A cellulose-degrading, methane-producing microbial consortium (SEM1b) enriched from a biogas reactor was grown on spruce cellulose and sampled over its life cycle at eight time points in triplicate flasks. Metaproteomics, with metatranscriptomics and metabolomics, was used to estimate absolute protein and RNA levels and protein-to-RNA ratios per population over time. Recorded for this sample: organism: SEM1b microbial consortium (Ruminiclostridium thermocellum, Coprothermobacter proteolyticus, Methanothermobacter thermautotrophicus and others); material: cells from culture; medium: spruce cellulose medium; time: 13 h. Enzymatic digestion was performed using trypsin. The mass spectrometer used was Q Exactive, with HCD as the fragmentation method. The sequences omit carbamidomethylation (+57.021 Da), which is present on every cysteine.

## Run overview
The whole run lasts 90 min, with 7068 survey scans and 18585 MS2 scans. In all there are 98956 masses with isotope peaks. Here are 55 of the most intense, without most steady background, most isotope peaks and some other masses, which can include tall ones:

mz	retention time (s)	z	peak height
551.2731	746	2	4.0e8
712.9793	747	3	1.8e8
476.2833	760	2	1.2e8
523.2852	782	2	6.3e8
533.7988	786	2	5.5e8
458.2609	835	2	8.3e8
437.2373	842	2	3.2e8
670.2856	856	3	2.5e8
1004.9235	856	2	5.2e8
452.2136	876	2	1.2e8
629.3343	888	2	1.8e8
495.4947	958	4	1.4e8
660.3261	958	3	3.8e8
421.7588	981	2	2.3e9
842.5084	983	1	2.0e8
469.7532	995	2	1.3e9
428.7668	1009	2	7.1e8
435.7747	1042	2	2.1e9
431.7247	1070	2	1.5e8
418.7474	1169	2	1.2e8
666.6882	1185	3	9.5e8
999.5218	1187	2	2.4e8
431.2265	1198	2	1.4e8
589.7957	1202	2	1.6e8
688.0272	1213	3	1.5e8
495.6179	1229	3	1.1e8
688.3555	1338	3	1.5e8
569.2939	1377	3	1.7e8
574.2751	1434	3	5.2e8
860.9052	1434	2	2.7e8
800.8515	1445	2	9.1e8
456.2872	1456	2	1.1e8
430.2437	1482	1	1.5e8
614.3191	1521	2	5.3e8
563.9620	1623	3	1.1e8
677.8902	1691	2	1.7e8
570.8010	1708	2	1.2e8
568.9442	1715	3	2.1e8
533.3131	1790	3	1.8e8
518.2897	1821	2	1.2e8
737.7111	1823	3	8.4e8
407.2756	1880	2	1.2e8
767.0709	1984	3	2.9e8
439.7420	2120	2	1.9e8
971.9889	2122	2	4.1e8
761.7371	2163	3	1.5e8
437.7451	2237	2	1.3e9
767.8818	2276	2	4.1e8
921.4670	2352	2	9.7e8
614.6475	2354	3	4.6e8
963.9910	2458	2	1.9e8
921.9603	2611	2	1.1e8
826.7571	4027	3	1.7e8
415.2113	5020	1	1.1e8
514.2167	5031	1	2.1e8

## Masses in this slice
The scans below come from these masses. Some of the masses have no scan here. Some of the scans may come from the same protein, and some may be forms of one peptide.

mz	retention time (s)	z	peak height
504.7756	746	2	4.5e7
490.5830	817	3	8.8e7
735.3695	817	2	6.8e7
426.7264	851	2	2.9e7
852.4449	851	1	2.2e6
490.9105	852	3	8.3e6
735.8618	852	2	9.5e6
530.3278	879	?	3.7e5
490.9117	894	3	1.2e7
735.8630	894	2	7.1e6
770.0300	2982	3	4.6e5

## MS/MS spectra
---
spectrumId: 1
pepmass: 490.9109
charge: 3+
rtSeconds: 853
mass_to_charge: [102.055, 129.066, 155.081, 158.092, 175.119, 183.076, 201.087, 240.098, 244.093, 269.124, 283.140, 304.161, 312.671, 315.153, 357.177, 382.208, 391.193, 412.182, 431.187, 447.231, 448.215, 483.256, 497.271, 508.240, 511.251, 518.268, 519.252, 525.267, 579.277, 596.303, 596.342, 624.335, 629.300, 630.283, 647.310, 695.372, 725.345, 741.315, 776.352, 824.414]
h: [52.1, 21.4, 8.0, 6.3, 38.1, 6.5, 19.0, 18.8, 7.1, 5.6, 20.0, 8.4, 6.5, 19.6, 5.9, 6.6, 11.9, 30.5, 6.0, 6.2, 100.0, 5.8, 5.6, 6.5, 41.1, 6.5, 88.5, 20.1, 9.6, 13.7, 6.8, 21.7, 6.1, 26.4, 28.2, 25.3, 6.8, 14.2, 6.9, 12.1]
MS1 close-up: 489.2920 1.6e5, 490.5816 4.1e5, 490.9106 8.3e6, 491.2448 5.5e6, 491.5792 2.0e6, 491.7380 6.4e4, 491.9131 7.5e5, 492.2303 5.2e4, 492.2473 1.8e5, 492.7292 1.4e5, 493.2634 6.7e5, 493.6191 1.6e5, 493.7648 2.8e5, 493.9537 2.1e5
Fragment assignments: 175.119 (y_1 +R), 304.161 (y_2 +Q(deam)), 391.193 (y_3 +S), 448.215 (y_4 +G), 519.252 (y_5 +A), 647.310 (y_6 +Q), 776.352 (y_7 +E), 382.208 (b_4), 511.251 (b_5 +E), 624.335 (b_6 +L), 695.372 (b_7 +A), 824.414 (b_8 +E), 158.092 (y_1-NH3), 431.187 (y_4-NH3), 629.300 (y_6-H2O), 630.283 (y_6-NH3), 315.153 (y_6-H2O++), 483.256 (a_5), 596.342 (a_6), 129.066 (internal AG), 183.076 (internal AE-H2O), 201.087 (internal AE), 244.093 (internal NE), 283.140 (internal PAN), 357.177 (internal NEL), 412.182 (internal PANE), 525.267 (internal PANEL), 596.303 (internal PANELA), 102.055 (Imm-E)
Top candidate: VPANELAEQAGSQ(deam)R
Match probability: 0.98
From: Ketoisovalerate oxidoreductase subunit VorA (VOR) (2-oxoisovalerate oxidoreductase alpha chain) (2-oxoisovalerateferredoxin reductase subunit alpha) (COPRO5265_0787, B5Y8N7, Coprothermobacter proteolyticus)

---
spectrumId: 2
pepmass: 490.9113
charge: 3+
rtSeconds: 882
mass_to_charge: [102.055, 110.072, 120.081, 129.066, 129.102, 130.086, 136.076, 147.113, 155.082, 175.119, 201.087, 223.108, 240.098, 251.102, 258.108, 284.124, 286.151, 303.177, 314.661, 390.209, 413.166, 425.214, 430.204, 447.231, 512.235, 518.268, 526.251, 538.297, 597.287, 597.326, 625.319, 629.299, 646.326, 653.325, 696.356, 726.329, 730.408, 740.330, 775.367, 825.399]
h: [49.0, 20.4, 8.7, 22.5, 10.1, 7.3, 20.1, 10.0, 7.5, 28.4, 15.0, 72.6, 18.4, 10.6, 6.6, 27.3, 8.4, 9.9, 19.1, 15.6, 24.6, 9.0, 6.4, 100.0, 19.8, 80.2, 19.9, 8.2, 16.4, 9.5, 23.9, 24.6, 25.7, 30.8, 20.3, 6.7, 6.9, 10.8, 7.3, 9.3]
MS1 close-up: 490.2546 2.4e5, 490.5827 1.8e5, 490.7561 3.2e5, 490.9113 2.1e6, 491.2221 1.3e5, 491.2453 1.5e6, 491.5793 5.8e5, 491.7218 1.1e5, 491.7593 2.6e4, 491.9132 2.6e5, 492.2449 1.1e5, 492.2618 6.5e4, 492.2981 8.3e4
Fragment assignments: 175.119 (y_1 +R), 303.177 (y_2 +Q), 390.209 (y_3 +S), 447.231 (y_4 +G), 518.268 (y_5 +A), 646.326 (y_6 +Q), 775.367 (y_7 +E), 512.235 (b_5), 625.319 (b_6 +L), 696.356 (b_7 +A), 825.399 (b_8 +E), 286.151 (y_2-NH3), 430.204 (y_4-NH3), 629.299 (y_6-NH3), 314.661 (y_6-H2O++), 597.326 (a_6), 129.066 (internal AG), 201.087 (internal AE), 240.098 (internal EQ-H2O), 258.108 (internal EQ), 284.124 (internal PAN(deam)), 413.166 (internal PAN(deam)E), 526.251 (internal PAN(deam)EL), 597.287 (internal PAN(deam)ELA), 102.055 (Imm-E)
Top candidate: VPAN(deam)ELAEQAGSQR
Match probability: 0.90
From: Ketoisovalerate oxidoreductase subunit VorA (VOR) (2-oxoisovalerate oxidoreductase alpha chain) (2-oxoisovalerateferredoxin reductase subunit alpha) (COPRO5265_0787, B5Y8N7, Coprothermobacter proteolyticus)

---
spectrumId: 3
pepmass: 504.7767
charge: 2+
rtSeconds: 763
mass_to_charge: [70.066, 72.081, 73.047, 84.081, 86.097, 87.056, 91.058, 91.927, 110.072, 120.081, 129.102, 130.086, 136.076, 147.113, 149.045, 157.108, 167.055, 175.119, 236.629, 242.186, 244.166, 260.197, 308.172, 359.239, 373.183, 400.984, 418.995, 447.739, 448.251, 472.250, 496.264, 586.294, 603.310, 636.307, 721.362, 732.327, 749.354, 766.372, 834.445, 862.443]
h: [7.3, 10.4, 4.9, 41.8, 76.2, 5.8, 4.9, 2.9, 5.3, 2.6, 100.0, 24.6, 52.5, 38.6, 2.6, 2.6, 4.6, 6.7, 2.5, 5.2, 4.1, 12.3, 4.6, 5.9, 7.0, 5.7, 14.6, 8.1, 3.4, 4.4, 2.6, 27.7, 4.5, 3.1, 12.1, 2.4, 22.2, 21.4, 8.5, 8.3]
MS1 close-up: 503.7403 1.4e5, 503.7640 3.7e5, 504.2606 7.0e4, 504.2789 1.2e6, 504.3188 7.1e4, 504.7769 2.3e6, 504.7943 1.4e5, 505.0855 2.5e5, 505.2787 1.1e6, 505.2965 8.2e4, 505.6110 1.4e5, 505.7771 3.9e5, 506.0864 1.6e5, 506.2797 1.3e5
Fragment assignments: 147.113 (y_1 +K), 260.197 (y_2 +L), 373.183 (b_3 +RTD), 472.250 (b_4 +V), 236.629 (b_4++), 586.294 (b_5 +N), 749.354 (b_6 +Y), 862.443 (b_7 +L), 129.102 (y_1-H2O), 130.086 (y_1-NH3), 242.186 (y_2-H2O), 732.327 (b_6-NH3), 721.362 (a_6), 834.445 (a_7), 496.264 (precursor-NH3++), 72.081 (Imm-V), 84.081 (Imm-K-NH3), 86.097 (Imm-L/I), 87.056 (Imm-N), 136.076 (Imm-Y)
Top candidate: RTDVNYLK
Match probability: 0.99
From: Ketoisovalerate oxidoreductase subunit VorA (VOR) (2-oxoisovalerate oxidoreductase alpha chain) (2-oxoisovalerateferredoxin reductase subunit alpha) (COPRO5265_0787, B5Y8N7, Coprothermobacter proteolyticus)

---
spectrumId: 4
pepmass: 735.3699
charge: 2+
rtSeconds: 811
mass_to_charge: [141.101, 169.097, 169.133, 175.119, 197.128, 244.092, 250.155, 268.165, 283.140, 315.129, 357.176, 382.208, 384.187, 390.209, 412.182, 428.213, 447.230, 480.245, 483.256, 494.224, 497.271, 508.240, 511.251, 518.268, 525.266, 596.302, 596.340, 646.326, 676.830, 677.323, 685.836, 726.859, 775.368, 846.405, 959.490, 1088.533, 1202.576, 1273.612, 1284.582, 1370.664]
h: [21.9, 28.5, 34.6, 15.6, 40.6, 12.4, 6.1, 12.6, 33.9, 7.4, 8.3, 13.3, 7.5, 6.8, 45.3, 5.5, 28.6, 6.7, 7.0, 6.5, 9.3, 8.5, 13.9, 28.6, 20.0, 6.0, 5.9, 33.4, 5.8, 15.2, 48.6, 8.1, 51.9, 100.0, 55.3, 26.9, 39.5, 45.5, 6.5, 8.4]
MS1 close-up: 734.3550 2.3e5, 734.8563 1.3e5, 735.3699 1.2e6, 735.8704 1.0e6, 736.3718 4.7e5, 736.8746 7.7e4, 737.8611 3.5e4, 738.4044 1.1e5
Against scan 1, the neutral mass is about 0.99 Da lighter. The peaks in common include that scan's b_4, b_5 and y_1. Shifted by that mass: scan 1's y_3 to 390.209, y_4 to 447.230, y_5 to 518.268, y_6 to 646.326, y_7 to 775.368.
Fragment assignments: 175.119 (y_1 +R), 390.209 (y_3 +SQ), 447.230 (y_4 +G), 518.268 (y_5 +A), 646.326 (y_6 +Q), 775.368 (y_7 +E), 846.405 (y_8 +A), 959.490 (y_9 +L), 480.245 (y_9++), 1088.533 (y_10 +E), 1202.576 (y_11 +N), 1273.612 (y_12 +A), 1370.664 (y_13 +P), 685.836 (y_13++), 197.128 (b_2 +VP), 268.165 (b_3 +A), 382.208 (b_4 +N), 511.251 (b_5 +E), 676.830 (y_13-H2O++), 677.323 (y_13-NH3++), 250.155 (b_3-H2O), 494.224 (b_5-NH3), 169.133 (a_2), 483.256 (a_5), 726.859 (precursor-NH3++), 141.101 (internal PA-CO), 169.097 (internal PA), 244.092 (internal NE), 283.140 (internal PAN), 315.129 (internal ANE), 357.176 (internal NEL), 412.182 (internal PANE), 428.213 (internal ANEL), 525.266 (internal PANEL), 596.302 (internal PANELA)
Top candidate: VPANELAEQAGSQR
Match probability: 0.99
From: Ketoisovalerate oxidoreductase subunit VorA (VOR) (2-oxoisovalerate oxidoreductase alpha chain) (2-oxoisovalerateferredoxin reductase subunit alpha) (COPRO5265_0787, B5Y8N7, Coprothermobacter proteolyticus)

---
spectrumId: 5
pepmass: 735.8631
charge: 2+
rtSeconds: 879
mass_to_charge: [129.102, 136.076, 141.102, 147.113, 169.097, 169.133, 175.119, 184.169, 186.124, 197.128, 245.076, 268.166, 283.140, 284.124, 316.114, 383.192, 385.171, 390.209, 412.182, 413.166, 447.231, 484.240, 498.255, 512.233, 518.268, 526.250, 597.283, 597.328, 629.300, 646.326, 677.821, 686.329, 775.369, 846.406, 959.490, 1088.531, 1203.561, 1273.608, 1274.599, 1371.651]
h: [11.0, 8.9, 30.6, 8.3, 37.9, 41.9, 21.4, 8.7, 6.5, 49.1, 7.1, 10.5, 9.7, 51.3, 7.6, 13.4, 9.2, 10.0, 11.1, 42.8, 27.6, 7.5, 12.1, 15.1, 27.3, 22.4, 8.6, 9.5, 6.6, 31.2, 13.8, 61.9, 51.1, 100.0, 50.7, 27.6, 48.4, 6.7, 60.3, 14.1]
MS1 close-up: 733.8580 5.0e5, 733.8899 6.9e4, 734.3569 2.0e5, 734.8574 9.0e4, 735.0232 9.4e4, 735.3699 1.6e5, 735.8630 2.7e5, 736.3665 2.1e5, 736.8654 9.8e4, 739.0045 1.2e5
Same neutral mass as scan 2, in a different charge state and at about the same time. The peaks in common include scan 2's b_5, y_1, y_3, y_4, y_5, y_6 and y_7.
Fragment assignments: 175.119 (y_1 +R), 390.209 (y_3 +SQ), 447.231 (y_4 +G), 518.268 (y_5 +A), 646.326 (y_6 +Q), 775.369 (y_7 +E), 846.406 (y_8 +A), 959.490 (y_9 +L), 1088.531 (y_10 +E), 1203.561 (y_11 +N(deam)), 1274.599 (y_12 +A), 1371.651 (y_13 +P), 686.329 (y_13++), 197.128 (b_2 +VP), 268.166 (b_3 +A), 383.192 (b_4 +N(deam)), 512.233 (b_5 +E), 629.300 (y_6-NH3), 677.821 (y_13-NH3++), 169.133 (a_2), 484.240 (a_5), 141.102 (internal PA-CO), 169.097 (internal PA), 245.076 (internal N(deam)E), 284.124 (internal PAN(deam)), 316.114 (internal AN(deam)E), 413.166 (internal PAN(deam)E), 526.250 (internal PAN(deam)EL)
Top candidate: VPAN(deam)ELAEQAGSQR
Match probability: 0.99
From: Ketoisovalerate oxidoreductase subunit VorA (VOR) (2-oxoisovalerate oxidoreductase alpha chain) (2-oxoisovalerateferredoxin reductase subunit alpha) (COPRO5265_0787, B5Y8N7, Coprothermobacter proteolyticus)

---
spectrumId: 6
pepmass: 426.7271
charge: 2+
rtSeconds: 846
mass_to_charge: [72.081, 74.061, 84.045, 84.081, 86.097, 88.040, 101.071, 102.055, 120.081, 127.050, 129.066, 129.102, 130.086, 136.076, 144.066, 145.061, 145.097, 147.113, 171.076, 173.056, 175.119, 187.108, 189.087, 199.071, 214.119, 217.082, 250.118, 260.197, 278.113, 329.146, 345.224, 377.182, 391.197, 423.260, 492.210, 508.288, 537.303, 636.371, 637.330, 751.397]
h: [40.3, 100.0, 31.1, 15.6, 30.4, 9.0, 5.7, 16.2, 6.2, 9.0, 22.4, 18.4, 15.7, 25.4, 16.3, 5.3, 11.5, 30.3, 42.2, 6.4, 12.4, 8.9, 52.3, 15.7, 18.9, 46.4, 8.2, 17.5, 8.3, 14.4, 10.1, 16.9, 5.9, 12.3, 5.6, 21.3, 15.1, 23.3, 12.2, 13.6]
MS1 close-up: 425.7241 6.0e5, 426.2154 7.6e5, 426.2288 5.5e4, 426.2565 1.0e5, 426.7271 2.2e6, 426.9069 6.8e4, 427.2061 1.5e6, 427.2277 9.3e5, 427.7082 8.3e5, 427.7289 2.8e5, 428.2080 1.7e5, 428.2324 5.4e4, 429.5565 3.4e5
Compared with scan 3, this peptide measures about 156.10 Da lighter. Recurring here: that scan's y_1 and y_2. Moved by the same mass: scan 3's b_3 to 217.082 (b_2 here).
Fragment assignments: 147.113 (y_1 +K), 260.197 (y_2 +L), 423.260 (y_3 +Y), 537.303 (y_4 +N), 636.371 (y_5 +V), 751.397 (y_6 +D), 217.082 (b_2 +TD), 129.102 (y_1-H2O), 130.086 (y_1-NH3), 199.071 (b_2-H2O), 74.061 (a_1), 189.087 (a_2), 214.119 (internal VN), 250.118 (internal NY-CO), 278.113 (internal NY), 329.146 (internal DVN), 377.182 (internal VNY), 391.197 (internal NYL), 492.210 (internal DVNY), 72.081 (Imm-V), 84.081 (Imm-K-NH3), 86.097 (Imm-L/I), 88.040 (Imm-D), 136.076 (Imm-Y)
Top candidate: TDVNYLK
Match probability: 0.99
From: Ketoisovalerate oxidoreductase subunit VorA (VOR) (2-oxoisovalerate oxidoreductase alpha chain) (2-oxoisovalerateferredoxin reductase subunit alpha) (COPRO5265_0787, B5Y8N7, Coprothermobacter proteolyticus)

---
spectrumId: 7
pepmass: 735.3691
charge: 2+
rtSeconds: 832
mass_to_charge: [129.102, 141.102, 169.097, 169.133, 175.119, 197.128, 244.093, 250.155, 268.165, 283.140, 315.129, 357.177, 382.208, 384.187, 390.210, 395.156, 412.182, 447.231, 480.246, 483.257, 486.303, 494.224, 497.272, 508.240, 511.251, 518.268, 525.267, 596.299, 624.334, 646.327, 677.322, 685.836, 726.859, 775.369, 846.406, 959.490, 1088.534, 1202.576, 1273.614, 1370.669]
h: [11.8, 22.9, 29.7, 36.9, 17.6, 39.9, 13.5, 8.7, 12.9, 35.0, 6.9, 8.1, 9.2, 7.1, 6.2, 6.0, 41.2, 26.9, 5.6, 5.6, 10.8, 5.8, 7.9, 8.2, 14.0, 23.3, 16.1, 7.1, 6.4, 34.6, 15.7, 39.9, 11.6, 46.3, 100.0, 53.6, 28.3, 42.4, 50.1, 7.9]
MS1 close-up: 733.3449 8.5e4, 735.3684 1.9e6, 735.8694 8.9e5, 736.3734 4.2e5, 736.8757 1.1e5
Same precursor as scan 4 and at about the same time. Shared peaks include scan 4's y_8, y_9, y_9++, y_10, y_11, y_12, y_13 and y_13++.
Fragment assignments: 175.119 (y_1 +R), 390.210 (y_3 +SQ), 447.231 (y_4 +G), 518.268 (y_5 +A), 646.327 (y_6 +Q), 775.369 (y_7 +E), 846.406 (y_8 +A), 959.490 (y_9 +L), 480.246 (y_9++), 1088.534 (y_10 +E), 1202.576 (y_11 +N), 1273.614 (y_12 +A), 1370.669 (y_13 +P), 685.836 (y_13++), 197.128 (b_2 +VP), 268.165 (b_3 +A), 382.208 (b_4 +N), 511.251 (b_5 +E), 624.334 (b_6 +L), 677.322 (y_13-NH3++), 250.155 (b_3-H2O), 494.224 (b_5-NH3), 169.133 (a_2), 483.257 (a_5), 726.859 (precursor-NH3++), 141.102 (internal PA-CO), 169.097 (internal PA), 244.093 (internal NE), 283.140 (internal PAN), 315.129 (internal ANE), 357.177 (internal NEL), 412.182 (internal PANE), 525.267 (internal PANEL), 596.299 (internal PANELA)
Top candidate: VPANELAEQAGSQR
Match probability: 0.99
From: Ketoisovalerate oxidoreductase subunit VorA (VOR) (2-oxoisovalerate oxidoreductase alpha chain) (2-oxoisovalerateferredoxin reductase subunit alpha) (COPRO5265_0787, B5Y8N7, Coprothermobacter proteolyticus)

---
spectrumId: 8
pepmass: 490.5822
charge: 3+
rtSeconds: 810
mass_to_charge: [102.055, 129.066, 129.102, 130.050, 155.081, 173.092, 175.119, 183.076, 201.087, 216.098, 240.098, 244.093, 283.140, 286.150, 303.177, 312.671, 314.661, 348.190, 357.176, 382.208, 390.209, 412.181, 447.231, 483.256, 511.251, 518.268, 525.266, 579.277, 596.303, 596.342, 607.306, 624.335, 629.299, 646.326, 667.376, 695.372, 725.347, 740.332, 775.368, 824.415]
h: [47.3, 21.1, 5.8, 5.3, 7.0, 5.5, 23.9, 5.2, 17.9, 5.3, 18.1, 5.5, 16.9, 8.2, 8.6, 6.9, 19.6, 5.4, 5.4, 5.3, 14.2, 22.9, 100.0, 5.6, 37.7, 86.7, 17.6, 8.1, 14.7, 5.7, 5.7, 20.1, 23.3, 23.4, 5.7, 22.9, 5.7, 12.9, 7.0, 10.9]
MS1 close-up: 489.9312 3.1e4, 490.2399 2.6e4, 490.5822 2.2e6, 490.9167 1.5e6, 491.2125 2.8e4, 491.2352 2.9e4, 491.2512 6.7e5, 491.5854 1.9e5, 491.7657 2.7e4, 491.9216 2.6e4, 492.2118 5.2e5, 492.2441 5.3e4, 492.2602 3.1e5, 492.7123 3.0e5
The same neutral mass as scan 4, at another charge and at about the same time. The peaks in common include scan 4's b_4, b_5, y_1, y_3, y_4, y_5, y_6 and y_7.
Fragment assignments: 175.119 (y_1 +R), 303.177 (y_2 +Q), 390.209 (y_3 +S), 447.231 (y_4 +G), 518.268 (y_5 +A), 646.326 (y_6 +Q), 775.368 (y_7 +E), 382.208 (b_4), 511.251 (b_5 +E), 624.335 (b_6 +L), 695.372 (b_7 +A), 824.415 (b_8 +E), 286.150 (y_2-NH3), 629.299 (y_6-NH3), 314.661 (y_6-H2O++), 607.306 (b_6-NH3), 483.256 (a_5), 596.342 (a_6), 667.376 (a_7), 129.066 (internal AG), 173.092 (internal AE-CO), 183.076 (internal AE-H2O), 201.087 (internal AE), 216.098 (internal SQ), 244.093 (internal NE), 283.140 (internal PAN), 357.176 (internal NEL), 412.181 (internal PANE), 525.266 (internal PANEL), 596.303 (internal PANELA), 102.055 (Imm-E)
Top candidate: VPANELAEQAGSQR
Match probability: 0.98
From: Ketoisovalerate oxidoreductase subunit VorA (VOR) (2-oxoisovalerate oxidoreductase alpha chain) (2-oxoisovalerateferredoxin reductase subunit alpha) (COPRO5265_0787, B5Y8N7, Coprothermobacter proteolyticus)

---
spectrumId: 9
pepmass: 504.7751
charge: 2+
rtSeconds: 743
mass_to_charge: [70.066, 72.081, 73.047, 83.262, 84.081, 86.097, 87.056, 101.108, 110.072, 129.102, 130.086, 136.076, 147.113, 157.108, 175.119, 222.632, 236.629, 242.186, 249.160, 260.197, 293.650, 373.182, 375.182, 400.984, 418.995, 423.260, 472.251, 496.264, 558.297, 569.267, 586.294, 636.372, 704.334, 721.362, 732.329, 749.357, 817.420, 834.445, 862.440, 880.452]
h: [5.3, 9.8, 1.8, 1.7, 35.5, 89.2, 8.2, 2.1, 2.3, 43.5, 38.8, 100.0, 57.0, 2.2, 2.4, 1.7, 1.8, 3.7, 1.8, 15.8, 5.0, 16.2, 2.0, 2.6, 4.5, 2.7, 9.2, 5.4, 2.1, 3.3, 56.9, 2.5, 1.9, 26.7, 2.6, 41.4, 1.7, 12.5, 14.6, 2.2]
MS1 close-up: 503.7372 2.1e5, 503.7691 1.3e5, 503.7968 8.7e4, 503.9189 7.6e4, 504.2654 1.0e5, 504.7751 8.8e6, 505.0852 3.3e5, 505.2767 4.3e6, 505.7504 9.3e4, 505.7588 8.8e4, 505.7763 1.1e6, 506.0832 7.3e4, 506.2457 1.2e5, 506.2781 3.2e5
The same precursor as scan 3 and at about the same time. Shared peaks include that scan's b_3, b_4, b_4++, b_5, b_6, b_7, y_1 and y_2.
Fragment assignments: 147.113 (y_1 +K), 260.197 (y_2 +L), 423.260 (y_3 +Y), 636.372 (y_5 +VN), 373.182 (b_3 +RTD), 472.251 (b_4 +V), 236.629 (b_4++), 586.294 (b_5 +N), 293.650 (b_5++), 749.357 (b_6 +Y), 375.182 (b_6++), 862.440 (b_7 +L), 129.102 (y_1-H2O), 130.086 (y_1-NH3), 242.186 (y_2-H2O), 569.267 (b_5-NH3), 732.329 (b_6-NH3), 558.297 (a_5), 721.362 (a_6), 834.445 (a_7), 496.264 (precursor-NH3++), 72.081 (Imm-V), 84.081 (Imm-K-NH3), 86.097 (Imm-L/I), 87.056 (Imm-N), 101.108 (Imm-K), 136.076 (Imm-Y)
Top candidate: RTDVNYLK
Match probability: 0.90
From: Ketoisovalerate oxidoreductase subunit VorA (VOR) (2-oxoisovalerate oxidoreductase alpha chain) (2-oxoisovalerateferredoxin reductase subunit alpha) (COPRO5265_0787, B5Y8N7, Coprothermobacter proteolyticus)

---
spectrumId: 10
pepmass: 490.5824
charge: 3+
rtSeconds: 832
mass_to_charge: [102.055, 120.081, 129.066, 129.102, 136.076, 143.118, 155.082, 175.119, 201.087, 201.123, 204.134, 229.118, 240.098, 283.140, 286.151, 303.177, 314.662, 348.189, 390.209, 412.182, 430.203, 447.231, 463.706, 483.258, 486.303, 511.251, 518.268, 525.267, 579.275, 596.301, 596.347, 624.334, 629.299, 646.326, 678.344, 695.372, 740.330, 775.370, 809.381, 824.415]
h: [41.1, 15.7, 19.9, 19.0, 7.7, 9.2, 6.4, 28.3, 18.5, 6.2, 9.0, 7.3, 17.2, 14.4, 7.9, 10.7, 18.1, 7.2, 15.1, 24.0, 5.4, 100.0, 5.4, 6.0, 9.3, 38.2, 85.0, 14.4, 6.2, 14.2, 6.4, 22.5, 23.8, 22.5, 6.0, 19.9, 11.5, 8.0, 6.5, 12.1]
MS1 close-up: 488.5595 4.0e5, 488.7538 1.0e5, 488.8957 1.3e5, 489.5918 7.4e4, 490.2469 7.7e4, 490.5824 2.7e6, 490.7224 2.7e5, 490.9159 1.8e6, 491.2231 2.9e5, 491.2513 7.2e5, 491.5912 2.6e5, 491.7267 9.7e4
The same neutral mass as scan 4, at another charge and at about the same time. The peaks in common include that scan's b_5, y_1, y_3, y_4, y_5, y_6 and y_7.
Fragment assignments: 175.119 (y_1 +R), 303.177 (y_2 +Q), 390.209 (y_3 +S), 447.231 (y_4 +G), 518.268 (y_5 +A), 646.326 (y_6 +Q), 775.370 (y_7 +E), 511.251 (b_5), 624.334 (b_6 +L), 695.372 (b_7 +A), 824.415 (b_8 +E), 286.151 (y_2-NH3), 430.203 (y_4-NH3), 629.299 (y_6-NH3), 314.662 (y_6-H2O++), 678.344 (b_7-NH3), 483.258 (a_5), 129.066 (internal AG), 201.087 (internal AE), 283.140 (internal PAN), 412.182 (internal PANE), 525.267 (internal PANEL), 596.301 (internal PANELA), 102.055 (Imm-E)
Top candidate: VPANELAEQAGSQR
Match probability: 0.99
From: Ketoisovalerate oxidoreductase subunit VorA (VOR) (2-oxoisovalerate oxidoreductase alpha chain) (2-oxoisovalerateferredoxin reductase subunit alpha) (COPRO5265_0787, B5Y8N7, Coprothermobacter proteolyticus)

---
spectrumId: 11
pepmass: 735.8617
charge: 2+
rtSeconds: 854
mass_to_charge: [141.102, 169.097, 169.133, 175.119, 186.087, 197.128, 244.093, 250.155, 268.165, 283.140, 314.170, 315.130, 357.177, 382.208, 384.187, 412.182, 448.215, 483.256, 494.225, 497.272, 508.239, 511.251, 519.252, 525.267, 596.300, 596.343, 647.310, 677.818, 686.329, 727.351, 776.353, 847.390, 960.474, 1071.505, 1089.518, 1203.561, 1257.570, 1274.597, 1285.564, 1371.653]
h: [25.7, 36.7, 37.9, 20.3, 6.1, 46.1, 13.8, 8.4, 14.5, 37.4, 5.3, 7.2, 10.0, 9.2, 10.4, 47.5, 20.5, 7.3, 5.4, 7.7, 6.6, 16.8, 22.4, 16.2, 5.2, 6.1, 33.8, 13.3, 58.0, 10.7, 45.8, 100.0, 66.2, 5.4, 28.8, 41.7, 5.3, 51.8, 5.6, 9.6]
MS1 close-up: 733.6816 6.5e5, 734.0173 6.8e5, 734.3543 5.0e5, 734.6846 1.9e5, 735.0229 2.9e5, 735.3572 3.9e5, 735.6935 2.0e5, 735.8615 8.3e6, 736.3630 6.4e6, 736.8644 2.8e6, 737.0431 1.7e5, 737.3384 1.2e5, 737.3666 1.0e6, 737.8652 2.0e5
Same neutral mass as scan 1, in a different charge state and at about the same time. Recurring here: that scan's b_4, b_5, y_1, y_4, y_5, y_6 and y_7.
Fragment assignments: 175.119 (y_1 +R), 448.215 (y_4 +GSQ(deam)), 519.252 (y_5 +A), 647.310 (y_6 +Q), 776.353 (y_7 +E), 847.390 (y_8 +A), 960.474 (y_9 +L), 1089.518 (y_10 +E), 1203.561 (y_11 +N), 1274.597 (y_12 +A), 1371.653 (y_13 +P), 686.329 (y_13++), 197.128 (b_2 +VP), 268.165 (b_3 +A), 382.208 (b_4 +N), 511.251 (b_5 +E), 1071.505 (y_10-H2O), 1257.570 (y_12-NH3), 677.818 (y_13-NH3++), 250.155 (b_3-H2O), 494.225 (b_5-NH3), 169.133 (a_2), 483.256 (a_5), 727.351 (precursor-NH3++), 141.102 (internal PA-CO), 169.097 (internal PA), 186.087 (internal AN), 244.093 (internal NE), 283.140 (internal PAN), 314.170 (internal ELA), 315.130 (internal ANE), 357.177 (internal NEL), 412.182 (internal PANE), 525.267 (internal PANEL), 596.300 (internal PANELA)
Top candidate: VPANELAEQAGSQ(deam)R
Match probability: 0.95
From: Ketoisovalerate oxidoreductase subunit VorA (VOR) (2-oxoisovalerate oxidoreductase alpha chain) (2-oxoisovalerateferredoxin reductase subunit alpha) (COPRO5265_0787, B5Y8N7, Coprothermobacter proteolyticus)

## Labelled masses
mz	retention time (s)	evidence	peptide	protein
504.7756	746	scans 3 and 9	RTDVNYLK	Ketoisovalerate oxidoreductase subunit VorA (VOR) (2-oxoisovalerate oxidoreductase alpha chain) (2-oxoisovalerateferredoxin reductase subunit alpha) (B5Y8N7)
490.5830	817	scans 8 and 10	VPANELAEQAGSQR	Ketoisovalerate oxidoreductase subunit VorA (VOR) (2-oxoisovalerate oxidoreductase alpha chain) (2-oxoisovalerateferredoxin reductase subunit alpha) (B5Y8N7)
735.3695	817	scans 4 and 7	VPANELAEQAGSQR	Ketoisovalerate oxidoreductase subunit VorA (VOR) (2-oxoisovalerate oxidoreductase alpha chain) (2-oxoisovalerateferredoxin reductase subunit alpha) (B5Y8N7)
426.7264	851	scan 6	TDVNYLK	Ketoisovalerate oxidoreductase subunit VorA (VOR) (2-oxoisovalerate oxidoreductase alpha chain) (2-oxoisovalerateferredoxin reductase subunit alpha) (B5Y8N7)
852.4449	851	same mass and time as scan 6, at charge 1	TDVNYLK	Ketoisovalerate oxidoreductase subunit VorA (VOR) (2-oxoisovalerate oxidoreductase alpha chain) (2-oxoisovalerateferredoxin reductase subunit alpha) (B5Y8N7)
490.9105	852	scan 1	VPANELAEQAGSQ(deam)R	Ketoisovalerate oxidoreductase subunit VorA (VOR) (2-oxoisovalerate oxidoreductase alpha chain) (2-oxoisovalerateferredoxin reductase subunit alpha) (B5Y8N7)
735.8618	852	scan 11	VPANELAEQAGSQ(deam)R	Ketoisovalerate oxidoreductase subunit VorA (VOR) (2-oxoisovalerate oxidoreductase alpha chain) (2-oxoisovalerateferredoxin reductase subunit alpha) (B5Y8N7)
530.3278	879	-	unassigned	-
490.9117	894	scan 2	VPAN(deam)ELAEQAGSQR	Ketoisovalerate oxidoreductase subunit VorA (VOR) (2-oxoisovalerate oxidoreductase alpha chain) (2-oxoisovalerateferredoxin reductase subunit alpha) (B5Y8N7)
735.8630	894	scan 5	VPAN(deam)ELAEQAGSQR	Ketoisovalerate oxidoreductase subunit VorA (VOR) (2-oxoisovalerate oxidoreductase alpha chain) (2-oxoisovalerateferredoxin reductase subunit alpha) (B5Y8N7)
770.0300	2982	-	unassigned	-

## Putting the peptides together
- Scans 1, 2, 3, 4, 5, 6, 7, 8, 9, 10 and 11: 3 peptides of Ketoisovalerate oxidoreductase subunit VorA (VOR) (2-oxoisovalerate oxidoreductase alpha chain) (2-oxoisovalerateferredoxin reductase subunit alpha) (COPRO5265_0787, B5Y8N7, Coprothermobacter proteolyticus). These scans cover residues 104-125 of its 182 residues.